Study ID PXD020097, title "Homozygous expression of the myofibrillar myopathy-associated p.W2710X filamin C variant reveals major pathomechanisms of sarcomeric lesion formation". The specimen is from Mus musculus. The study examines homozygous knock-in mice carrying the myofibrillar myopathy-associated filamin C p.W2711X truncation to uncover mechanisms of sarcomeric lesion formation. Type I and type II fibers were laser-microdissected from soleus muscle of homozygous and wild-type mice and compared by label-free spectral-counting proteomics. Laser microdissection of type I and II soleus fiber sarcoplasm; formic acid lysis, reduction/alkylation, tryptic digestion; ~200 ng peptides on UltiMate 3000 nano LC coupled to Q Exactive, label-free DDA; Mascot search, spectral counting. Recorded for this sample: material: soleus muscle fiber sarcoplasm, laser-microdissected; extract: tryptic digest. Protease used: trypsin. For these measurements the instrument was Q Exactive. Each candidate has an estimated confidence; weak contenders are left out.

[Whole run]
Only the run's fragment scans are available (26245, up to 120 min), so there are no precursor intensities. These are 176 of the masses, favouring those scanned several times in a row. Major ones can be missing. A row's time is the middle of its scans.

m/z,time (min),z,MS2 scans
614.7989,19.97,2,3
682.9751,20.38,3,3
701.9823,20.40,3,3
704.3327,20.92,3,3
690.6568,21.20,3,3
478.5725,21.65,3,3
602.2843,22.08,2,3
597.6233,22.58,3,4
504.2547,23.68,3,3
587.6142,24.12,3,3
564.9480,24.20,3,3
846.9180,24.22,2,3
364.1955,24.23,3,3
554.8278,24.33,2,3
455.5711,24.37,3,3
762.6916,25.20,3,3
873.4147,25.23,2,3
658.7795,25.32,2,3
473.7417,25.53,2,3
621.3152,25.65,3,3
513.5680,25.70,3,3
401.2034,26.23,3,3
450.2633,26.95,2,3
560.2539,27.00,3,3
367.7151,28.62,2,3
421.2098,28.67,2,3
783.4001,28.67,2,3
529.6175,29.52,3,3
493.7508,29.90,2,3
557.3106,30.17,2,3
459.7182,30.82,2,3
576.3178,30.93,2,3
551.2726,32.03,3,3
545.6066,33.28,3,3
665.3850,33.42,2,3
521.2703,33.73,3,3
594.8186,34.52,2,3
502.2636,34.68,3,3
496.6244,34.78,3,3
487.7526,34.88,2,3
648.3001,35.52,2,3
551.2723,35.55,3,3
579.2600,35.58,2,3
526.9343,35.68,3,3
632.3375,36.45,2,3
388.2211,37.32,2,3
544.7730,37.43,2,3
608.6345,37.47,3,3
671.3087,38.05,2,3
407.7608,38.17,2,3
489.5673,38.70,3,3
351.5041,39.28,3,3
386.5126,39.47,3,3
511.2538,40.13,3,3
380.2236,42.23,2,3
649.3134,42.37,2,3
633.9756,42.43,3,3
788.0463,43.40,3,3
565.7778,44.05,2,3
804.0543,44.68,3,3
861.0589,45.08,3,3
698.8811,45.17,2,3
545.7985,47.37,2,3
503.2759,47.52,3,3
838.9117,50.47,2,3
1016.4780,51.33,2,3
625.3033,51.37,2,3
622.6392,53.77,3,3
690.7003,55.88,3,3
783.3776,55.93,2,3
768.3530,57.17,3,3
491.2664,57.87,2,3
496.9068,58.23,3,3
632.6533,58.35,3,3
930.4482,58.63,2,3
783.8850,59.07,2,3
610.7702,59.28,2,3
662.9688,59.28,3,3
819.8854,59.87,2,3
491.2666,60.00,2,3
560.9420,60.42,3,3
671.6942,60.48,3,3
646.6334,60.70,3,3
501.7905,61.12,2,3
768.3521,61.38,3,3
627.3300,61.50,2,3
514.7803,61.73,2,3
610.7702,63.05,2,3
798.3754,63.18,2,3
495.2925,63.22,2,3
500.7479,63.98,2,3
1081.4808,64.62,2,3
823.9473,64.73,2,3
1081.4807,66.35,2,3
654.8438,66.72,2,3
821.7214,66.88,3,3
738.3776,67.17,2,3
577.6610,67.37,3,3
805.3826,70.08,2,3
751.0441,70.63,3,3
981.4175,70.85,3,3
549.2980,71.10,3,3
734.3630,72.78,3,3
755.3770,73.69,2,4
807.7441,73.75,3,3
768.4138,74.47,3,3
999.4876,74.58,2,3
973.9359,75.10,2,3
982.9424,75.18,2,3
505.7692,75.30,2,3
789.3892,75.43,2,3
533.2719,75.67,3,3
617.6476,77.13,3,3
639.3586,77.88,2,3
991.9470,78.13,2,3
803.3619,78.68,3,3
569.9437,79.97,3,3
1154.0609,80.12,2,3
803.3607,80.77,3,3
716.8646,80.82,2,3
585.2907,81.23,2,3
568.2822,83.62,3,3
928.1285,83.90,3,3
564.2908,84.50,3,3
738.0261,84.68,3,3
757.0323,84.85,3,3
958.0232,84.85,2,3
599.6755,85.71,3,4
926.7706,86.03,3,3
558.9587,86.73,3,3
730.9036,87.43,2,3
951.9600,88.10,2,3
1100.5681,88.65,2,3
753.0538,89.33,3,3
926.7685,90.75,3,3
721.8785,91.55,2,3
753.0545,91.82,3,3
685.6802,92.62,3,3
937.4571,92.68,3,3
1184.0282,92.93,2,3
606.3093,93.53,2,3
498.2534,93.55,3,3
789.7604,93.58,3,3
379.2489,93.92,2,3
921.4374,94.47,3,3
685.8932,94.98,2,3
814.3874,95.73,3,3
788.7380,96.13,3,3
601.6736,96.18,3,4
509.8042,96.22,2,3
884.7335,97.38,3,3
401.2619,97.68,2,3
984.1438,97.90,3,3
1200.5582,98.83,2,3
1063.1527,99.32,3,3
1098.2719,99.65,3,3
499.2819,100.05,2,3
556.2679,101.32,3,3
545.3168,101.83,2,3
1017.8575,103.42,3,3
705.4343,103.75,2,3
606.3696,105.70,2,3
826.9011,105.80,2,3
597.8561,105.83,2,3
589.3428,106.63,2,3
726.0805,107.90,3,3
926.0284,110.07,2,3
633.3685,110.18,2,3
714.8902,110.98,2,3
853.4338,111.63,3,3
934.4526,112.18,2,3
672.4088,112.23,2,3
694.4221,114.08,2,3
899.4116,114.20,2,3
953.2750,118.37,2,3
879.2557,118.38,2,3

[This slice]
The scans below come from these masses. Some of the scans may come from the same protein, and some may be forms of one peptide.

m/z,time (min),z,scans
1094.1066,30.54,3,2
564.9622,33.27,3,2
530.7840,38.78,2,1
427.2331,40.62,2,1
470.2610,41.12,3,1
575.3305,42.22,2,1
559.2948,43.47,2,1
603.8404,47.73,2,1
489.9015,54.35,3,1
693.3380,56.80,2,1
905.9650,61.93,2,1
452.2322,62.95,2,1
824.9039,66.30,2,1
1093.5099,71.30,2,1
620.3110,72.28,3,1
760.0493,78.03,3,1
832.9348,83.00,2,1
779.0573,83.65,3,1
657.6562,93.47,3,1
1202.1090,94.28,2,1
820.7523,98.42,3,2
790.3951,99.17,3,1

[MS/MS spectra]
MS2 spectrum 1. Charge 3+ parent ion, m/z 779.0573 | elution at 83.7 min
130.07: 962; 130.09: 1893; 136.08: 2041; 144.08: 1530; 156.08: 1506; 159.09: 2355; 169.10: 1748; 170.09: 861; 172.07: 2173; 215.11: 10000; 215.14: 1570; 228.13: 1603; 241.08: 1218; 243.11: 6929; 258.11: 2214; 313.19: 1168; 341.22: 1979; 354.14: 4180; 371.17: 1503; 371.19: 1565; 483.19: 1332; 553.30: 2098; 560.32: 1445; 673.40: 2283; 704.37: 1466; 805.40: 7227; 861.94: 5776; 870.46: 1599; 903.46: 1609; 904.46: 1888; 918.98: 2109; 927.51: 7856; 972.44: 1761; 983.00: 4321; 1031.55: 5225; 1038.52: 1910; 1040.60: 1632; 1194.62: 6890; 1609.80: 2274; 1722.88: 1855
Identified fragments: y4 at 560.32, y5 +L at 673.40, y7 +DD at 903.46, y8 +K at 1031.55, y9 +Y at 1194.62, y11^2 +NV at 704.37, y13 +SD at 1609.80, y13^2 at 805.40, y14 +L at 1722.88, y14^2 at 861.94, y16^2 +EI at 983.00, b1 +(+57.02)-N at 172.07, b2 +A at 243.11, b3 +Q at 371.17, y1-NH3 at 130.09, y17-NH3^2 at 1038.52, b3-NH3 at 354.14, b4-NH3 at 483.19, a1 at 144.08, a2 at 215.11, int(LN) at 228.13, int(QE) at 258.11, int(QEI) at 371.19, Imm-Y at 136.08, Imm-W at 159.09
Proposed peptide: (+57.02)-NAQEILSDNVYKDDLNWLK
ID confidence: 50%

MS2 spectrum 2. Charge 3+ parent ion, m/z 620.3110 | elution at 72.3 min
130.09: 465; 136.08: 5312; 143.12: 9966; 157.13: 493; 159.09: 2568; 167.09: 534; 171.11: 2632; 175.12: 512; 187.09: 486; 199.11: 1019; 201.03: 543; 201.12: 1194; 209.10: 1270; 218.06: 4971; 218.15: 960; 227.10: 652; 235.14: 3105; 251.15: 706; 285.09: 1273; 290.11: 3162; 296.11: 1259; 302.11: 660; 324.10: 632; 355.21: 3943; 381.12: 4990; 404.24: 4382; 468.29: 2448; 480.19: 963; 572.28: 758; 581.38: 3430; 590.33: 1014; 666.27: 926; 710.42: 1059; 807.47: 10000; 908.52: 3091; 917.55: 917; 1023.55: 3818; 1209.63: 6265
Identified fragments: y2 +AK at 218.15, y3 +H at 355.21, y4 +L at 468.29, y5 +I at 581.38, y6 +E at 710.42, y7 +P at 807.47, y7^2 at 404.24, y8 +T at 908.52, y9 +D at 1023.55, y10 +W at 1209.63, b2 +GI at 171.11, y1-NH3 at 130.09, y2-NH3 at 201.12, a2 at 143.12, int(TP) at 199.11, int(HA) at 209.10, int(GC(+57.02)) at 218.06, int(PE) at 227.10, int(LH) at 251.15, int(C(+57.02)Y-CO) at 296.11, int(WD) at 302.11, int(C(+57.02)Y) at 324.10, int(GC(+57.02)Y) at 381.12, int(GC(+57.02)YV) at 480.19, int(PEILH) at 590.33, Imm-Y at 136.08, Imm-W at 159.09
Proposed peptide: GIGC(+57.02)YVWDTPEILHAK
ID confidence: 99%

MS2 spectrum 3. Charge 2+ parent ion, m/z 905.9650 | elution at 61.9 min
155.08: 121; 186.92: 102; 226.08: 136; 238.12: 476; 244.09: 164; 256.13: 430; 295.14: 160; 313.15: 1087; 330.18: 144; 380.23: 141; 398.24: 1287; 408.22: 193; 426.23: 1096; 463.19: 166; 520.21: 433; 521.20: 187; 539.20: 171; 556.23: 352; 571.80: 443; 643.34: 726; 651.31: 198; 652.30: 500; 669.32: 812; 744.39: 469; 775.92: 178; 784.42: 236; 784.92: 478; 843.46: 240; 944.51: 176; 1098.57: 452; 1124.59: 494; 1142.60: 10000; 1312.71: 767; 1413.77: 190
Identified fragments: y5 at 643.34, y6 +T at 744.39, y7 +V at 843.46, y8 +T at 944.51, y10 +PT at 1142.60, y10^2 at 571.80, y12 +GI at 1312.71, y13 +T at 1413.77, y15^2 +PG at 784.42, b2 +EN at 244.09, b6 at 556.23, b7 +I at 669.32, y10-H2O at 1124.59, b2-H2O at 226.08, b6-NH3 at 539.20, b7-H2O at 651.31, b7-NH3 at 652.30, a3 at 313.15, int(PG) at 155.08, int(PGT-H2O) at 238.12, int(PGT) at 256.13, int(PGTGI) at 426.23
Proposed peptide: ENPGTGIPTTVTPEIER
ID confidence: 99%

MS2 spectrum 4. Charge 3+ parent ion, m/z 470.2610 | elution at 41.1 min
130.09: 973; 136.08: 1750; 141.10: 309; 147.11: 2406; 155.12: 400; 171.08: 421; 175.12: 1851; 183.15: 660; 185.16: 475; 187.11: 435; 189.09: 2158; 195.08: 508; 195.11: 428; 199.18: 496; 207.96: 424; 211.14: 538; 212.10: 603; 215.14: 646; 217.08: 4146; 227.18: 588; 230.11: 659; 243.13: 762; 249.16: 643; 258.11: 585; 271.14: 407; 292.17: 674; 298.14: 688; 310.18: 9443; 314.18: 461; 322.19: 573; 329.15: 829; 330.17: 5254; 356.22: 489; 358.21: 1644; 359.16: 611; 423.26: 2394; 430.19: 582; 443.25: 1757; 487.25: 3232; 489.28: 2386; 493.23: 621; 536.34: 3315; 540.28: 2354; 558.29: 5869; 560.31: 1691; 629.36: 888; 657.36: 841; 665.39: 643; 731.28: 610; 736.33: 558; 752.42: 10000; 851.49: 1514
Identified fragments: y1 +K at 147.11, y2 +Y at 310.18, y3 +I at 423.26, y4 +L at 536.34, y5 +E at 665.39, y6 +S at 752.42, y7 +V at 851.49, b3 +KTQ at 358.21, b4 +E at 487.25, b5 +A at 558.29, b6 +V at 657.36, y1-NH3 at 130.09, y2-H2O at 292.17, b5-H2O at 540.28, b5-NH3^2 at 271.14, a6 at 629.36, int(VS) at 187.11, int(SE-CO) at 189.09, int(LI-CO) at 199.18, int(TQ-H2O) at 212.10, int(EL-CO) at 215.14, int(SE) at 217.08, int(LI) at 227.18, int(TQ) at 230.11, int(EL) at 243.13, int(QE) at 258.11, int(QEA) at 329.15, int(SEL) at 330.17, int(ELI) at 356.22, int(TQE) at 359.16, int(TQEA) at 430.19, int(SELI) at 443.25, Imm-Y at 136.08
Proposed peptide: KTQEAVSELIYK
ID confidence: 99%

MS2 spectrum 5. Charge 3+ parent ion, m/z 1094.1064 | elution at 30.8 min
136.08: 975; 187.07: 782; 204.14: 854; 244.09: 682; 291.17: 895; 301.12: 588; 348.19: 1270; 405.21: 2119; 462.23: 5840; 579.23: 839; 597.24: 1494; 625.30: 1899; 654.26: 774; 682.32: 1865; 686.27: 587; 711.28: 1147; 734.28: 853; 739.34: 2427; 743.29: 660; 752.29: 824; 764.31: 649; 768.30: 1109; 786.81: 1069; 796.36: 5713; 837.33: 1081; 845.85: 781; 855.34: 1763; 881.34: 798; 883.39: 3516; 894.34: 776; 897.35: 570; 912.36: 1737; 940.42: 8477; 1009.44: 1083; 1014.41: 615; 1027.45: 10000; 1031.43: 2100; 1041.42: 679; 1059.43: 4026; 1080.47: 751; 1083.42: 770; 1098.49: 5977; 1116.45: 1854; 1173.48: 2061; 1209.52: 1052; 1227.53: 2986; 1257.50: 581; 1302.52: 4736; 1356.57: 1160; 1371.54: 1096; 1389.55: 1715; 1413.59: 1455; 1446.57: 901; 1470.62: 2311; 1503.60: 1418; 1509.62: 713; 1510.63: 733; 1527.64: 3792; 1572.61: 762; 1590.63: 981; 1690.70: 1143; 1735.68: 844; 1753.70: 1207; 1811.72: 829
Identified fragments: y2 +GK at 204.14, y3 +S at 291.17, y4 +G at 348.19, y5 +G at 405.21, y6 +G at 462.23, y7 +Y at 625.30, y8 +G at 682.32, y9 +G at 739.34, y10 +G at 796.36, y11 +S at 883.39, y12 +G at 940.42, y13 +S at 1027.45, y14 +A at 1098.49, y15 +E at 1227.53, y16 +E at 1356.57, y17 +G at 1413.59, y18 +G at 1470.62, y19 +G at 1527.64, y20 +Y at 1690.70, y20^2 at 845.85, b7 at 597.24, b8 +G at 654.26, b9 +G at 711.28, b10 +G at 768.30, b11 +S at 855.34, b12 +G at 912.36, b13 +F at 1059.43, b14 +G at 1116.45, b15 +G at 1173.48, b16 +E at 1302.52, b17 +S at 1389.55, b18 +G at 1446.57, b19 +G at 1503.60, b19^2 at 752.29, b20 +S at 1590.63, b21 +Y at 1753.70, y13-H2O at 1009.44, y14-H2O at 1080.47, y15-H2O at 1209.52, y19-H2O at 1509.62, b7-H2O at 579.23, b11-H2O at 837.33, b12-H2O at 894.34, b13-H2O at 1041.42, b17-H2O at 1371.54, b17-H2O^2 at 686.27, b19-H2O^2 at 743.29, b20-H2O at 1572.61, b20-H2O^2 at 786.81, b21-H2O at 1735.68, a13 at 1031.43, int(GE) at 187.07, int(GGE) at 244.09, int(GGGE) at 301.12, Imm-Y at 136.08, y19-H2O isotope at 1510.63
Proposed peptide: GGSGGSH(+57.02)GGGSGFGGESGGSYGGGEEASGSGGGYGGGSGK
ID confidence: 45%
Other candidates: (+57.02)-GGSGGSHGGGSGFGGESGGSYGGGEEASGSGGGYGGGSGK (confidence 25%)

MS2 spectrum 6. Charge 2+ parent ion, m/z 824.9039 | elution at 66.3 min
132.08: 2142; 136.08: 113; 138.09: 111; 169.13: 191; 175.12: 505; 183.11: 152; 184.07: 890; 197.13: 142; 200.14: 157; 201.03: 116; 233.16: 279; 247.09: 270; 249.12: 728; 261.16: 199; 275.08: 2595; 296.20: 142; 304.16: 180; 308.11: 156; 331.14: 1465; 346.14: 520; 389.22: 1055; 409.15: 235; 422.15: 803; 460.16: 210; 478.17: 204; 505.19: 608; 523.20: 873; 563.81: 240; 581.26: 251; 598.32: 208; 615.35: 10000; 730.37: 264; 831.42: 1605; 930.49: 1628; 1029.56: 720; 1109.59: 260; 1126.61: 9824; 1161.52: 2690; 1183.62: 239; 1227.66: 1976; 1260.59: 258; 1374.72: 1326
Identified fragments: y1 +R at 175.12, y2 +E at 304.16, y5 +PIT at 615.35, y6 +D at 730.37, y7 +T at 831.42, y8 +V at 930.49, y9 +V at 1029.56, y10 +P at 1126.61, y10^2 at 563.81, y11 +T at 1227.66, y12 +F at 1374.72, b2 +(+57.02)-GC(+57.02) at 275.08, b3 +F at 422.15, b4 +T at 523.20, y5-NH3 at 598.32, y10-NH3 at 1109.59, b4-H2O at 505.19, a2 at 247.09, int(PV-CO) at 169.13, int(PV) at 197.13, int(FT) at 249.12, int(PVV) at 296.20, int(C(+57.02)F) at 308.11, int(C(+57.02)FT) at 409.15
Proposed peptide: (+57.02)-GC(+57.02)FTPVVTDPITER
ID confidence: 85%

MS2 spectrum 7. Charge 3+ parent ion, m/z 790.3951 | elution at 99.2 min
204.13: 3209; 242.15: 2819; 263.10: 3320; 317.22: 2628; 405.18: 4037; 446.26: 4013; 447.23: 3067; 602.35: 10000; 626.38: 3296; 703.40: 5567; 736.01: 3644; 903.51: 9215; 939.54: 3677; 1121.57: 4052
Identified fragments: y2 +GK at 204.13, y3 +L at 317.22, y4 +E at 446.26, y5 +K(+27.99) at 602.35, y6 +T at 703.40, y8 +IS at 903.51, b4 at 405.18, int(LGA) at 242.15, int(FD) at 263.10, int(AFDI) at 447.23
Proposed peptide: AAFDIFVLGAEDGC(+57.02)ISTK(+27.99)ELGK
ID confidence: 40%

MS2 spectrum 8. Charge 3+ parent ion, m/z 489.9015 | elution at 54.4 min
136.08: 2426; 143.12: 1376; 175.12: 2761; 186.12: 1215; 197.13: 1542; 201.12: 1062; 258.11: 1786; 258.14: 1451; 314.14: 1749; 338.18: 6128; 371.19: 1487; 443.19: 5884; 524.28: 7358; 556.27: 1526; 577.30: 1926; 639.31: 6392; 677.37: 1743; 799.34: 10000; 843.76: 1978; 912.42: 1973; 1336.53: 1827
Identified fragments: y1 +R at 175.12, y2 +Y at 338.18, y4 +SV at 524.28, y5 +D at 639.31, y6 +C(+57.02) at 799.34, y7 +L at 912.42, b3 +NAQ at 314.14, b4 +E at 443.19, b5 +I at 556.27, int(QE) at 258.11, int(QEI) at 371.19, Imm-Y at 136.08
Proposed peptide: NAQEILC(+57.02)DSVYR
ID confidence: 99%

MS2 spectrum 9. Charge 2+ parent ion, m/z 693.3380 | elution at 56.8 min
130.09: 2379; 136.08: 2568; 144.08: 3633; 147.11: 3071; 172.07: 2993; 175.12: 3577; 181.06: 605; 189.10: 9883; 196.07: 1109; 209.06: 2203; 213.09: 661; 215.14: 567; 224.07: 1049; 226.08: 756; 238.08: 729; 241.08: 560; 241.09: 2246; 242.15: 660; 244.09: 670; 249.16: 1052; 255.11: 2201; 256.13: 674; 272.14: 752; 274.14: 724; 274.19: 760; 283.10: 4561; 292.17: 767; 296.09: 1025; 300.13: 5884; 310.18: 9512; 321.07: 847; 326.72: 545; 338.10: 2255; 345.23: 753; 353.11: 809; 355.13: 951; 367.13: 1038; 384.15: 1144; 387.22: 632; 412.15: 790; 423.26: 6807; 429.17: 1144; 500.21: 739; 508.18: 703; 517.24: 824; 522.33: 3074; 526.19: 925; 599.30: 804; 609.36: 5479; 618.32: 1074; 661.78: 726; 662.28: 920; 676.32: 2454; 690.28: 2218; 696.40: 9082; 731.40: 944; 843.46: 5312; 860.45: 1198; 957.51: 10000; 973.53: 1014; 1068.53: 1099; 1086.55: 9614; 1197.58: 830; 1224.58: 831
Identified fragments: y1 +K at 147.11, y2 +Y at 310.18, y3 +L at 423.26, y4 +V at 522.33, y5 +S at 609.36, y6 +S at 696.40, y7 +F at 843.46, y8 +N at 957.51, y9 +E at 1086.55, b1 +(+57.02)-N at 172.07, b2 +Q at 300.13, b3 +E at 429.17, b5 +NF at 690.28, y1-NH3 at 130.09, y2-H2O at 292.17, y9-H2O at 1068.53, y10-NH3 at 1197.58, y10-NH3^2 at 599.30, b2-NH3 at 283.10, b3-NH3 at 412.15, b4-NH3 at 526.19, a1 at 144.08, a2 at 272.14, int(EN-H2O) at 226.08, int(EN) at 244.09, int(SSV-H2O) at 256.13, int(SSV) at 274.14, int(SSVL) at 387.22, Imm-Y at 136.08
Proposed peptide: (+57.02)-NQENFSSVLYK
ID confidence: 80%

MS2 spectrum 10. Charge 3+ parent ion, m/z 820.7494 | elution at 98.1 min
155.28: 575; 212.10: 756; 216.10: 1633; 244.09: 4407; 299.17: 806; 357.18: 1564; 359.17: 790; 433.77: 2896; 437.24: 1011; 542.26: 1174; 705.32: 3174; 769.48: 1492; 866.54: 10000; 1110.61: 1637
Identified fragments: y7 at 769.48, y8 +P at 866.54, y8^2 at 433.77, y10 +ED at 1110.61, b2 +(+57.02)-DA at 244.09, b3 +L at 357.18, b5 +AN at 542.26, b6 +Y at 705.32, a2 at 216.10, int(PN) at 212.10, int(LAN) at 299.17, int(PNF) at 359.17, int(PPEI) at 437.24
Proposed peptide: (+57.02)-DALANYPNFTSVEDPPEIVLAK
ID confidence: 40%

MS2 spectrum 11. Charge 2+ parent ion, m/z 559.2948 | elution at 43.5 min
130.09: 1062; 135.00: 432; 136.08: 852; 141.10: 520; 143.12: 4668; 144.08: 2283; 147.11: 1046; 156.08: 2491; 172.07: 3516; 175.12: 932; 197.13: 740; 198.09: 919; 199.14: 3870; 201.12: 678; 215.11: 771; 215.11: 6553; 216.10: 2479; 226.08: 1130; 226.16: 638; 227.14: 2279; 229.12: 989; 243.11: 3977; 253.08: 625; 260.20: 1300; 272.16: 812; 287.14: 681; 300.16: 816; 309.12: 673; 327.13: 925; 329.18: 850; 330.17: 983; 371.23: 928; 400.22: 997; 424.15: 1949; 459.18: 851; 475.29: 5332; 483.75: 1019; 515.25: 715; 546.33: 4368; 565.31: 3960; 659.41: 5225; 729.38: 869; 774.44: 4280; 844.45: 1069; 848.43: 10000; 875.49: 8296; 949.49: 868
Identified fragments: y1 +K at 147.11, y2 +I at 260.20, y4 +SQ at 475.29, y5 +A at 546.33, y6 +I at 659.41, y7 +D at 774.44, y8 +T at 875.49, b1 +(+57.02)-N at 172.07, b2 +A at 243.11, b4 +TD at 459.18, y1-NH3 at 130.09, y3-NH3 at 371.23, b2-NH3 at 226.08, b3-NH3 at 327.13, a1 at 144.08, a2 at 215.11, int(SQ-H2O) at 198.09, int(DI-CO) at 201.12, int(SQ) at 216.10, int(DI) at 229.12, int(IAS) at 272.16, int(ASQ) at 287.14, int(DIA) at 300.16, int(SQI) at 329.18, int(TDI) at 330.17, int(IASQ) at 400.22
Proposed peptide: (+57.02)-NATDIASQIK
ID confidence: 85%

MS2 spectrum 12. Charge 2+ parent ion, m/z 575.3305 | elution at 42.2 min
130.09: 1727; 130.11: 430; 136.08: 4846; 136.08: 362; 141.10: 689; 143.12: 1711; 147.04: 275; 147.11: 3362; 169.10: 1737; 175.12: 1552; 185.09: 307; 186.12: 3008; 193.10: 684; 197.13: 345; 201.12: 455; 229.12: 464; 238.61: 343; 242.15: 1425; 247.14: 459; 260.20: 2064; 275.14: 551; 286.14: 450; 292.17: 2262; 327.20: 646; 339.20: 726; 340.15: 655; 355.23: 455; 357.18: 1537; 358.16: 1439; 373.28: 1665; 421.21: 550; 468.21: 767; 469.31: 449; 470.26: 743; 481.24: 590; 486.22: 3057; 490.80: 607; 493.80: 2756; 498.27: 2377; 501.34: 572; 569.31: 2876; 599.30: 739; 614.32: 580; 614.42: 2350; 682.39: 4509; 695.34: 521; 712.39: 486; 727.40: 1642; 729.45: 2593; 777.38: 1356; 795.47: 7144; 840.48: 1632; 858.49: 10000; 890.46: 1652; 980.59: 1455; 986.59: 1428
Identified fragments: y1 +K at 147.11, y2 +L at 260.20, y3 +I at 373.28, y4 +Q at 501.34, y5 +L at 614.42, y6 +D at 729.45, y7 +E at 858.49, y8 +K at 986.59, y8^2 at 493.80, b2 +YK at 292.17, b3 +E at 421.21, b6 +DLQ at 777.38, b7 +I at 890.46, y1-NH3 at 130.09, y7-H2O at 840.48, b2-NH3 at 275.14, int(DL-CO) at 201.12, int(DL) at 229.12, int(LQ) at 242.15, int(EDL-H2O) at 340.15, int(LQI) at 355.23, int(DLQ) at 357.18, int(EDL) at 358.16, int(DLQI) at 470.26, int(EDLQ) at 486.22, Imm-Y at 136.08
Proposed peptide: YKEDLQILK
ID confidence: 99%

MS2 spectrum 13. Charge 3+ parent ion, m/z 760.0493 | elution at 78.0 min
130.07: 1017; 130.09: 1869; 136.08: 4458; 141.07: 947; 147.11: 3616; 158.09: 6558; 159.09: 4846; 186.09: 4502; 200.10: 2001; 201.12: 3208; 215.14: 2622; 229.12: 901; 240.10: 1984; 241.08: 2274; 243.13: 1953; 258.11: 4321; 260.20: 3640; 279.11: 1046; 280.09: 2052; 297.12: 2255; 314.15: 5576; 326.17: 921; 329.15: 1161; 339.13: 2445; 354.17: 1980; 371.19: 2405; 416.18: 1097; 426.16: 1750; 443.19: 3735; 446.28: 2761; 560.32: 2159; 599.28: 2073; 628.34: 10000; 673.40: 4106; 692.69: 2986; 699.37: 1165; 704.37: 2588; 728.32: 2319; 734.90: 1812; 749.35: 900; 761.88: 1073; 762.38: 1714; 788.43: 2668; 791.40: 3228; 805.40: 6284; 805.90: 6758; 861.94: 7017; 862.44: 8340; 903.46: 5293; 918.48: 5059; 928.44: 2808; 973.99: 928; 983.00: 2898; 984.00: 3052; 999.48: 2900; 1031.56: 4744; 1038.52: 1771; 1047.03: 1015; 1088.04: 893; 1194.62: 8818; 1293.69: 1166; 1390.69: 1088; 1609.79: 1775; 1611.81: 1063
Identified fragments: y1 +K at 147.11, y2 +L at 260.20, y3 +W at 446.28, y4 +N at 560.32, y5 +L at 673.40, y6 +D at 788.43, y7 +D at 903.46, y8 +K at 1031.56, y9 +Y at 1194.62, y10 +V at 1293.69, y11^2 +N at 704.37, y12^2 +D at 761.88, y13 +S at 1609.79, y13^2 at 805.40, y14^2 +L at 861.94, y15^2 +I at 918.48, y16^2 +E at 983.00, y17^2 +Q at 1047.03, b2 +NA at 186.09, b3 +Q at 314.15, b4 +E at 443.19, y1-NH3 at 130.09, y11-NH3 at 1390.69, y16-H2O^2 at 973.99, y17-NH3^2 at 1038.52, b3-NH3 at 297.12, b4-NH3 at 426.16, a2 at 158.09, int(AQ) at 200.10, int(LS) at 201.12, int(EI-CO) at 215.14, int(DL) at 229.12, int(QE-H2O) at 240.10, int(EI) at 243.13, int(QE) at 258.11, int(AQE) at 329.15, int(QEI) at 371.19, int(SDNV) at 416.18, Imm-Y at 136.08, Imm-W at 159.09, y12^2 isotope at 762.38, y13^2 isotope at 805.90, y14^2 isotope at 862.44
Proposed peptide: NAQEILSDNVYKDDLNWLK
ID confidence: 99%

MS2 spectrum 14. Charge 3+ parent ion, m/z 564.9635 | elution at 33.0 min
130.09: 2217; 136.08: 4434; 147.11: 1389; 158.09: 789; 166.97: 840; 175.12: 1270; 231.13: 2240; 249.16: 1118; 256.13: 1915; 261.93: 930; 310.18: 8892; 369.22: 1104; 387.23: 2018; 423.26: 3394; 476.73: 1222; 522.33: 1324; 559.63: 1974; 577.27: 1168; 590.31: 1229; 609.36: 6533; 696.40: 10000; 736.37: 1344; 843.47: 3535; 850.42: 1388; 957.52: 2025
Identified fragments: y1 +K at 147.11, y2 +Y at 310.18, y3 +L at 423.26, y4 +V at 522.33, y5 +S at 609.36, y6 +S at 696.40, y7 +F at 843.47, y8 +N at 957.52, b6 at 736.37, b7 +N at 850.42, y1-NH3 at 130.09, b5-NH3 at 590.31, b10-H2O^2 at 577.27, int(SSVL) at 387.23, Imm-Y at 136.08
Proposed peptide: VKHNQENFSSVLYK
ID confidence: 99%

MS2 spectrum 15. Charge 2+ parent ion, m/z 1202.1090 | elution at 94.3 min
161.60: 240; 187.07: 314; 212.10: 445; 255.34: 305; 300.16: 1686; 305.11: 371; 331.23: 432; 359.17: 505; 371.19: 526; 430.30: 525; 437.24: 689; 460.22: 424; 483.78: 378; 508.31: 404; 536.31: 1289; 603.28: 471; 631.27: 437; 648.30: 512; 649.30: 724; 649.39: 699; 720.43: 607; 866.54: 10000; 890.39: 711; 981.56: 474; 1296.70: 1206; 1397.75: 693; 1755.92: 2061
Identified fragments: y3 +LAK at 331.23, y4 +V at 430.30, y8 at 866.54, y9 +D at 981.56, y12 +SVE at 1296.70, y13 +T at 1397.75, y16 +PNF at 1755.92, b2 +DA at 187.07, b3 +L at 300.16, b4 +A at 371.19, b6 +NY at 648.30, b6-NH3 at 631.27, int(PN) at 212.10, int(PNF) at 359.17, int(PPEI) at 437.24, int(PNFT) at 460.22, int(PPEIV) at 536.31, int(PPEIVL) at 649.39
Proposed peptide: DALANYPNFTSVEDPPEIVLAK
ID confidence: 90%

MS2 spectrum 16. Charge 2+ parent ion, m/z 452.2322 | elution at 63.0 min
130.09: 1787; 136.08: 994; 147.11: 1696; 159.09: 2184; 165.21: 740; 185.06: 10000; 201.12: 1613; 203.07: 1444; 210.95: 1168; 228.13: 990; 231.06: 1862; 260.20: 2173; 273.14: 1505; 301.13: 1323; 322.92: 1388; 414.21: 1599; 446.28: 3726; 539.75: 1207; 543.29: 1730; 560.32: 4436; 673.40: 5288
Relative to scan 13, the neutral mass is about 1374.68 Da lighter. Recurring here: that scan's y1, y2, y3, y4 and y5.
Identified fragments: y1 +K at 147.11, y2 +L at 260.20, y3 +W at 446.28, y4 +N at 560.32, y5 +L at 673.40, b2 +DD at 231.06, y1-NH3 at 130.09, y4-NH3 at 543.29, a2 at 203.07, int(LN) at 228.13, int(NW-CO) at 273.14, int(NW) at 301.13, int(LNW) at 414.21, Imm-W at 159.09
Proposed peptide: DDLNWLK
ID confidence: 99%

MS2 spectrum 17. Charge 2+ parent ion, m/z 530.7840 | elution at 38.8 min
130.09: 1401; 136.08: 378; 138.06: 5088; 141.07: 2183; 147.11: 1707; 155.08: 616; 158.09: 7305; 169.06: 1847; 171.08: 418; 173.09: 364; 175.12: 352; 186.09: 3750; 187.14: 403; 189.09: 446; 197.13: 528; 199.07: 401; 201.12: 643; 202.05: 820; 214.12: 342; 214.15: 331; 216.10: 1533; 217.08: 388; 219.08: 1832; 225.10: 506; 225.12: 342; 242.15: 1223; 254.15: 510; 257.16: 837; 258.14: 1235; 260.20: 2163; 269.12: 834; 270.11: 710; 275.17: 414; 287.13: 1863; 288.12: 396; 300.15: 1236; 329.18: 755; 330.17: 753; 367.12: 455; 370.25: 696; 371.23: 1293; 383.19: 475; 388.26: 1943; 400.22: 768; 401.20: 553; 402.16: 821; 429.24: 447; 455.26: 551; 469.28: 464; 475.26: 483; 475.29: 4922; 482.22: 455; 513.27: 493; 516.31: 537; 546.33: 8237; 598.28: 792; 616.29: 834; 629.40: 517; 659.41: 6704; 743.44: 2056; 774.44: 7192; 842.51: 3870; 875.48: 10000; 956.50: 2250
Against scan 11, this peptide measures about 57.02 Da lighter. The peaks in common include that scan's y1, y2, y4, y5, y6, y7 and y8. Moved by the same mass: that scan's b2 to 186.09, b4 to 402.16.
Identified fragments: y1 +K at 147.11, y2 +I at 260.20, y3 +Q at 388.26, y4 +S at 475.29, y5 +A at 546.33, y6 +I at 659.41, y7 +D at 774.44, y8 +T at 875.48, b2 +NA at 186.09, b3 +T at 287.13, b4 +D at 402.16, y1-NH3 at 130.09, y3-H2O at 370.25, y3-NH3 at 371.23, y8-H2O^2 at 429.24, b2-NH3 at 169.06, b3-H2O at 269.12, b3-NH3 at 270.11, a2 at 158.09, int(AT-H2O) at 155.08, int(AT) at 173.09, int(TD-CO) at 189.09, int(TD-H2O) at 199.07, int(QI-CO) at 214.15, int(SQ) at 216.10, int(TD) at 217.08, int(QI) at 242.15, int(ATD) at 288.12, int(DIA) at 300.15, int(SQI) at 329.18, int(TDI) at 330.17, int(IASQ) at 400.22, int(ATDI) at 401.20
Proposed peptide: NATDIASQIK
ID confidence: 99%

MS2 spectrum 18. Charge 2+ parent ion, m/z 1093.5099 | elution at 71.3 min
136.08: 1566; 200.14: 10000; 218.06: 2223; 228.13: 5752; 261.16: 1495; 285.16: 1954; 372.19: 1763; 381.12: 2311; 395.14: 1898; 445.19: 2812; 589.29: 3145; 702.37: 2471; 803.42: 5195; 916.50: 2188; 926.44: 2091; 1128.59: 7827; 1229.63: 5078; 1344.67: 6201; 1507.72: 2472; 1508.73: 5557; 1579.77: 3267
Identified fragments: y2 +NK at 261.16, y5 +AEQ at 589.29, y6 +L at 702.37, y7 +T at 803.42, y8 +L at 916.50, y10 +PD at 1128.59, y11 +T at 1229.63, y12 +D at 1344.67, y13 +Y at 1507.72, b2 +(+57.02)-GI at 228.13, b3 +G at 285.16, b4 +C(+57.02) at 445.19, y3-NH3 at 372.19, a2 at 200.14, int(GC(+57.02)) at 218.06, int(GC(+57.02)Y) at 381.12, int(C(+57.02)YA) at 395.14, Imm-Y at 136.08
Proposed peptide: (+57.02)-GIGC(+57.02)YAYDTPDLTLAEQNK
ID confidence: 70%

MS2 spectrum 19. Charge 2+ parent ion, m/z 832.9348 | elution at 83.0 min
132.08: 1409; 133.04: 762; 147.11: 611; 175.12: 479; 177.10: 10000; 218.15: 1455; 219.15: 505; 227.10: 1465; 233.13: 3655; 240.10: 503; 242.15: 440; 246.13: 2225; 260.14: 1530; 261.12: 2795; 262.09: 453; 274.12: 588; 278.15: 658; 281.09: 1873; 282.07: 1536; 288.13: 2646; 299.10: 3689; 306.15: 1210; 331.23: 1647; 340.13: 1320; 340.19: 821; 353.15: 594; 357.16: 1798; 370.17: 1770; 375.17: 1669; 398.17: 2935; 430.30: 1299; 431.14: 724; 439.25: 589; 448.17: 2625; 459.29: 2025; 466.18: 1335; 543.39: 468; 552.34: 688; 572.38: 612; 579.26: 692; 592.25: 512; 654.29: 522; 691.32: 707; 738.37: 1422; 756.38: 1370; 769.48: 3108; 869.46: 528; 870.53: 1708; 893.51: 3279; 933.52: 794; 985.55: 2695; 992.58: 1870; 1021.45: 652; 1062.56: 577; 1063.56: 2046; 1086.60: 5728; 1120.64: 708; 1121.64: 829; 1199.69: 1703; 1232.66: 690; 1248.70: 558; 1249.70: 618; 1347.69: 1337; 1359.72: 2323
Identified fragments: y1 +K at 147.11, y2 +A at 218.15, y3 +L at 331.23, y4 +V at 430.30, y5 +I at 543.39, y7 +PE at 769.48, y8 +T at 870.53, y9 +D at 985.55, y10 +T at 1086.60, y11 +I at 1199.69, y12 +C(+57.02) at 1359.72, b2 +(+57.02)-FT at 306.15, b3 +C(+57.02) at 466.18, b4 +I at 579.26, b2-H2O at 288.13, b3-H2O at 448.17, a1 at 177.10, a2 at 278.15, int(PE) at 227.10, int(C(+57.02)I-CO) at 246.13, int(TC(+57.02)) at 262.09, int(C(+57.02)I) at 274.12, int(PEI) at 340.19, int(TC(+57.02)I-H2O) at 357.16, int(TC(+57.02)I) at 375.17, int(PEIV) at 439.25, int(PEIVL) at 552.34, Imm-C(cam) at 133.04
Proposed peptide: (+57.02)-FTC(+57.02)ITDTPEIVLAK
ID confidence: 70%

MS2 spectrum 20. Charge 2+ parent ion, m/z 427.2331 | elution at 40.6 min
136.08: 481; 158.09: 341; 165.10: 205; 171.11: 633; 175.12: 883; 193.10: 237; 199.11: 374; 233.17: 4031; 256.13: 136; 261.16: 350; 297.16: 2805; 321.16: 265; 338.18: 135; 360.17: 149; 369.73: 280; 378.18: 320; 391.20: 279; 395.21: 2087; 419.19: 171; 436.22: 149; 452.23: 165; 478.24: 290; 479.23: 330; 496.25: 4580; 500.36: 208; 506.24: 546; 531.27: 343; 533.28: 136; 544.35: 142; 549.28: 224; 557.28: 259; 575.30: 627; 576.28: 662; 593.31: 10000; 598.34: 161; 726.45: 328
Identified fragments: y1 +R at 175.12, y2 +Y at 338.18, y3 +G at 395.21, y4 +T at 496.25, y5 +P at 593.31, y5^2 at 297.16, b2 +FL at 261.16, y1-NH3 at 158.09, y2-NH3 at 321.16, y3-NH3 at 378.18, y4-H2O at 478.24, y4-NH3 at 479.23, y5-H2O at 575.30, y5-NH3 at 576.28, a2 at 233.17, int(PT-CO) at 171.11, int(PT) at 199.11, int(PTG) at 256.13, int(PTGY) at 419.19, Imm-Y at 136.08
Proposed peptide: FLPTGYR
ID confidence: 99%

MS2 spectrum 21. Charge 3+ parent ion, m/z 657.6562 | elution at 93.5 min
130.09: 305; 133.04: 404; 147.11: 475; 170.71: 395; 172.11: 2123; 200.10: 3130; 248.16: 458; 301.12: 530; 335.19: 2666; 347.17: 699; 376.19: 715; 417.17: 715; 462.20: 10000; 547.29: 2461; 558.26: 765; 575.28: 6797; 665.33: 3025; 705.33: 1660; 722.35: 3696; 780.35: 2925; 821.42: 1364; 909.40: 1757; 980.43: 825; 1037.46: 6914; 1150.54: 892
Identified fragments: y1 +K at 147.11, y2 +T at 248.16, y3 +S at 335.19, y6 +GC(+57.02)I at 665.33, y7 +D at 780.35, y8 +E at 909.40, y9 +A at 980.43, y10 +G at 1037.46, y11 +L at 1150.54, b2 +(+57.02)-AA at 200.10, b3 +F at 347.17, b4 +D at 462.20, b5 +I at 575.28, b6 +F at 722.35, b7 +V at 821.42, y1-NH3 at 130.09, a2 at 172.11, a5 at 547.29, int(FDI) at 376.19, Imm-C(cam) at 133.04
Proposed peptide: (+57.02)-AAFDIFVLGAEDGC(+57.02)ISTK
ID confidence: 75%

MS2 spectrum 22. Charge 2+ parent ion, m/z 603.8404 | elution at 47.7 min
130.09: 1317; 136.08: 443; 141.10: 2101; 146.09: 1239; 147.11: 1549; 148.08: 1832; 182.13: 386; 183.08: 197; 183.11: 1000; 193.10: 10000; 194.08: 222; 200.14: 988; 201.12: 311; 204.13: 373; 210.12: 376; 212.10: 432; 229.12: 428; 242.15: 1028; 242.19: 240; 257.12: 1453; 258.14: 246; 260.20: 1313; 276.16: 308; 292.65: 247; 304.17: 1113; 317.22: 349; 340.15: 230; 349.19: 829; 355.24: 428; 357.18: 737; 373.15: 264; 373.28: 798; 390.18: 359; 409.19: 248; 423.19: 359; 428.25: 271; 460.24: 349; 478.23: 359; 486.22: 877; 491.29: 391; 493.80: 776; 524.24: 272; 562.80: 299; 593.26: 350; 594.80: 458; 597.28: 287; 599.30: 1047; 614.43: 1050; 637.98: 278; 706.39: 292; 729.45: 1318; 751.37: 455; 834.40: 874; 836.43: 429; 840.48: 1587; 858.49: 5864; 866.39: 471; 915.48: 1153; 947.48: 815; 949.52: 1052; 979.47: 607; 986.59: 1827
Against scan 12, this peptide measures about 57.02 Da heavier. Recurring here: that scan's y1, y2, y3, y5, y6, y7, y8 and y8^2. Moved by the same mass: that scan's b2 to 349.19, b3 to 478.23, b6 to 834.40, b7 to 947.48.
Identified fragments: y1 +K at 147.11, y2 +L at 260.20, y3 +I at 373.28, y5 +LQ at 614.43, y6 +D at 729.45, y7 +E at 858.49, y8 +K at 986.59, y8^2 at 493.80, b2 +(+57.02)-YK at 349.19, b3 +E at 478.23, b4 +D at 593.26, b6 +LQ at 834.40, b7 +I at 947.48, y1-NH3 at 130.09, y2-H2O at 242.19, y7-H2O at 840.48, b6-NH3^2 at 409.19, a1 at 193.10, int(DL-CO) at 201.12, int(DL) at 229.12, int(LQ) at 242.15, int(KE) at 258.14, int(LQI) at 355.24, int(DLQ) at 357.18, int(EDLQ) at 486.22, Imm-Y at 136.08
Proposed peptide: (+57.02)-YKEDLQILK
ID confidence: 85%

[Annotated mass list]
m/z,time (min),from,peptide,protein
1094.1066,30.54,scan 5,GGSGGSH(+57.02)GGGSGFGGESGGSYGGGEEASGSGGGYGGGSGK (only a guess),"KRT9 of Homo sapiens (or a close relative), a contaminant, if the peptide is right"
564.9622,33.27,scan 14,VKHNQENFSSVLYK,Neb
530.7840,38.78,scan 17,NATDIASQIK,Neb
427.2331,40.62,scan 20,FLPTGYR,Neb
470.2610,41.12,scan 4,KTQEAVSELIYK,Neb
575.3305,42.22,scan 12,YKEDLQILK,Neb
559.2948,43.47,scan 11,(+57.02)-NATDIASQIK,Neb
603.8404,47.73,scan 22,(+57.02)-YKEDLQILK,Neb
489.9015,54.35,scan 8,NAQEILC(+57.02)DSVYR,Neb
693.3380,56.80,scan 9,(+57.02)-NQENFSSVLYK (uncertain),"Neb, if the peptide is right"
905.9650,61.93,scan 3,ENPGTGIPTTVTPEIER,Neb
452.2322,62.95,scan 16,DDLNWLK,Neb
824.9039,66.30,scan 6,(+57.02)-GC(+57.02)FTPVVTDPITER,Neb
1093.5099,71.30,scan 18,(+57.02)-GIGC(+57.02)YAYDTPDLTLAEQNK (uncertain),"Neb, if the peptide is right"
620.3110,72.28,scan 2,GIGC(+57.02)YVWDTPEILHAK,Neb
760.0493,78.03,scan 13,NAQEILSDNVYKDDLNWLK,Neb
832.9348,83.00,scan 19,(+57.02)-FTC(+57.02)ITDTPEIVLAK (uncertain),"Neb, if the peptide is right"
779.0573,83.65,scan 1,(+57.02)-NAQEILSDNVYKDDLNWLK (uncertain),"Neb, if the peptide is right"
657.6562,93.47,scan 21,(+57.02)-AAFDIFVLGAEDGC(+57.02)ISTK (uncertain),"Tnnc1, if the peptide is right"
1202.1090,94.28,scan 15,DALANYPNFTSVEDPPEIVLAK,Neb
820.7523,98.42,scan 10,(+57.02)-DALANYPNFTSVEDPPEIVLAK (only a guess),"Neb, if the peptide is right"
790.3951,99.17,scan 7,AAFDIFVLGAEDGC(+57.02)ISTK(+27.99)ELGK (only a guess),"Tnnc1, if the peptide is right"

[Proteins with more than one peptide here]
- Scans 2, 3, 4, 6, 8, 11, 12, 13, 14, 15, 16, 17, 20 and 22: 12 peptides of Nebulin (Neb, A0A571BF46). These scans cover residues 4619-4630, 5116-5137, 5313-5331, 5577-5592, 5680-5686, 5770-5781, 5815-5823, 6763-6772, 6942-6958, 7052-7065 and 7264-7277 of its 7488 residues. Scans 1, 9, 10, 18 and 19 may belong here too.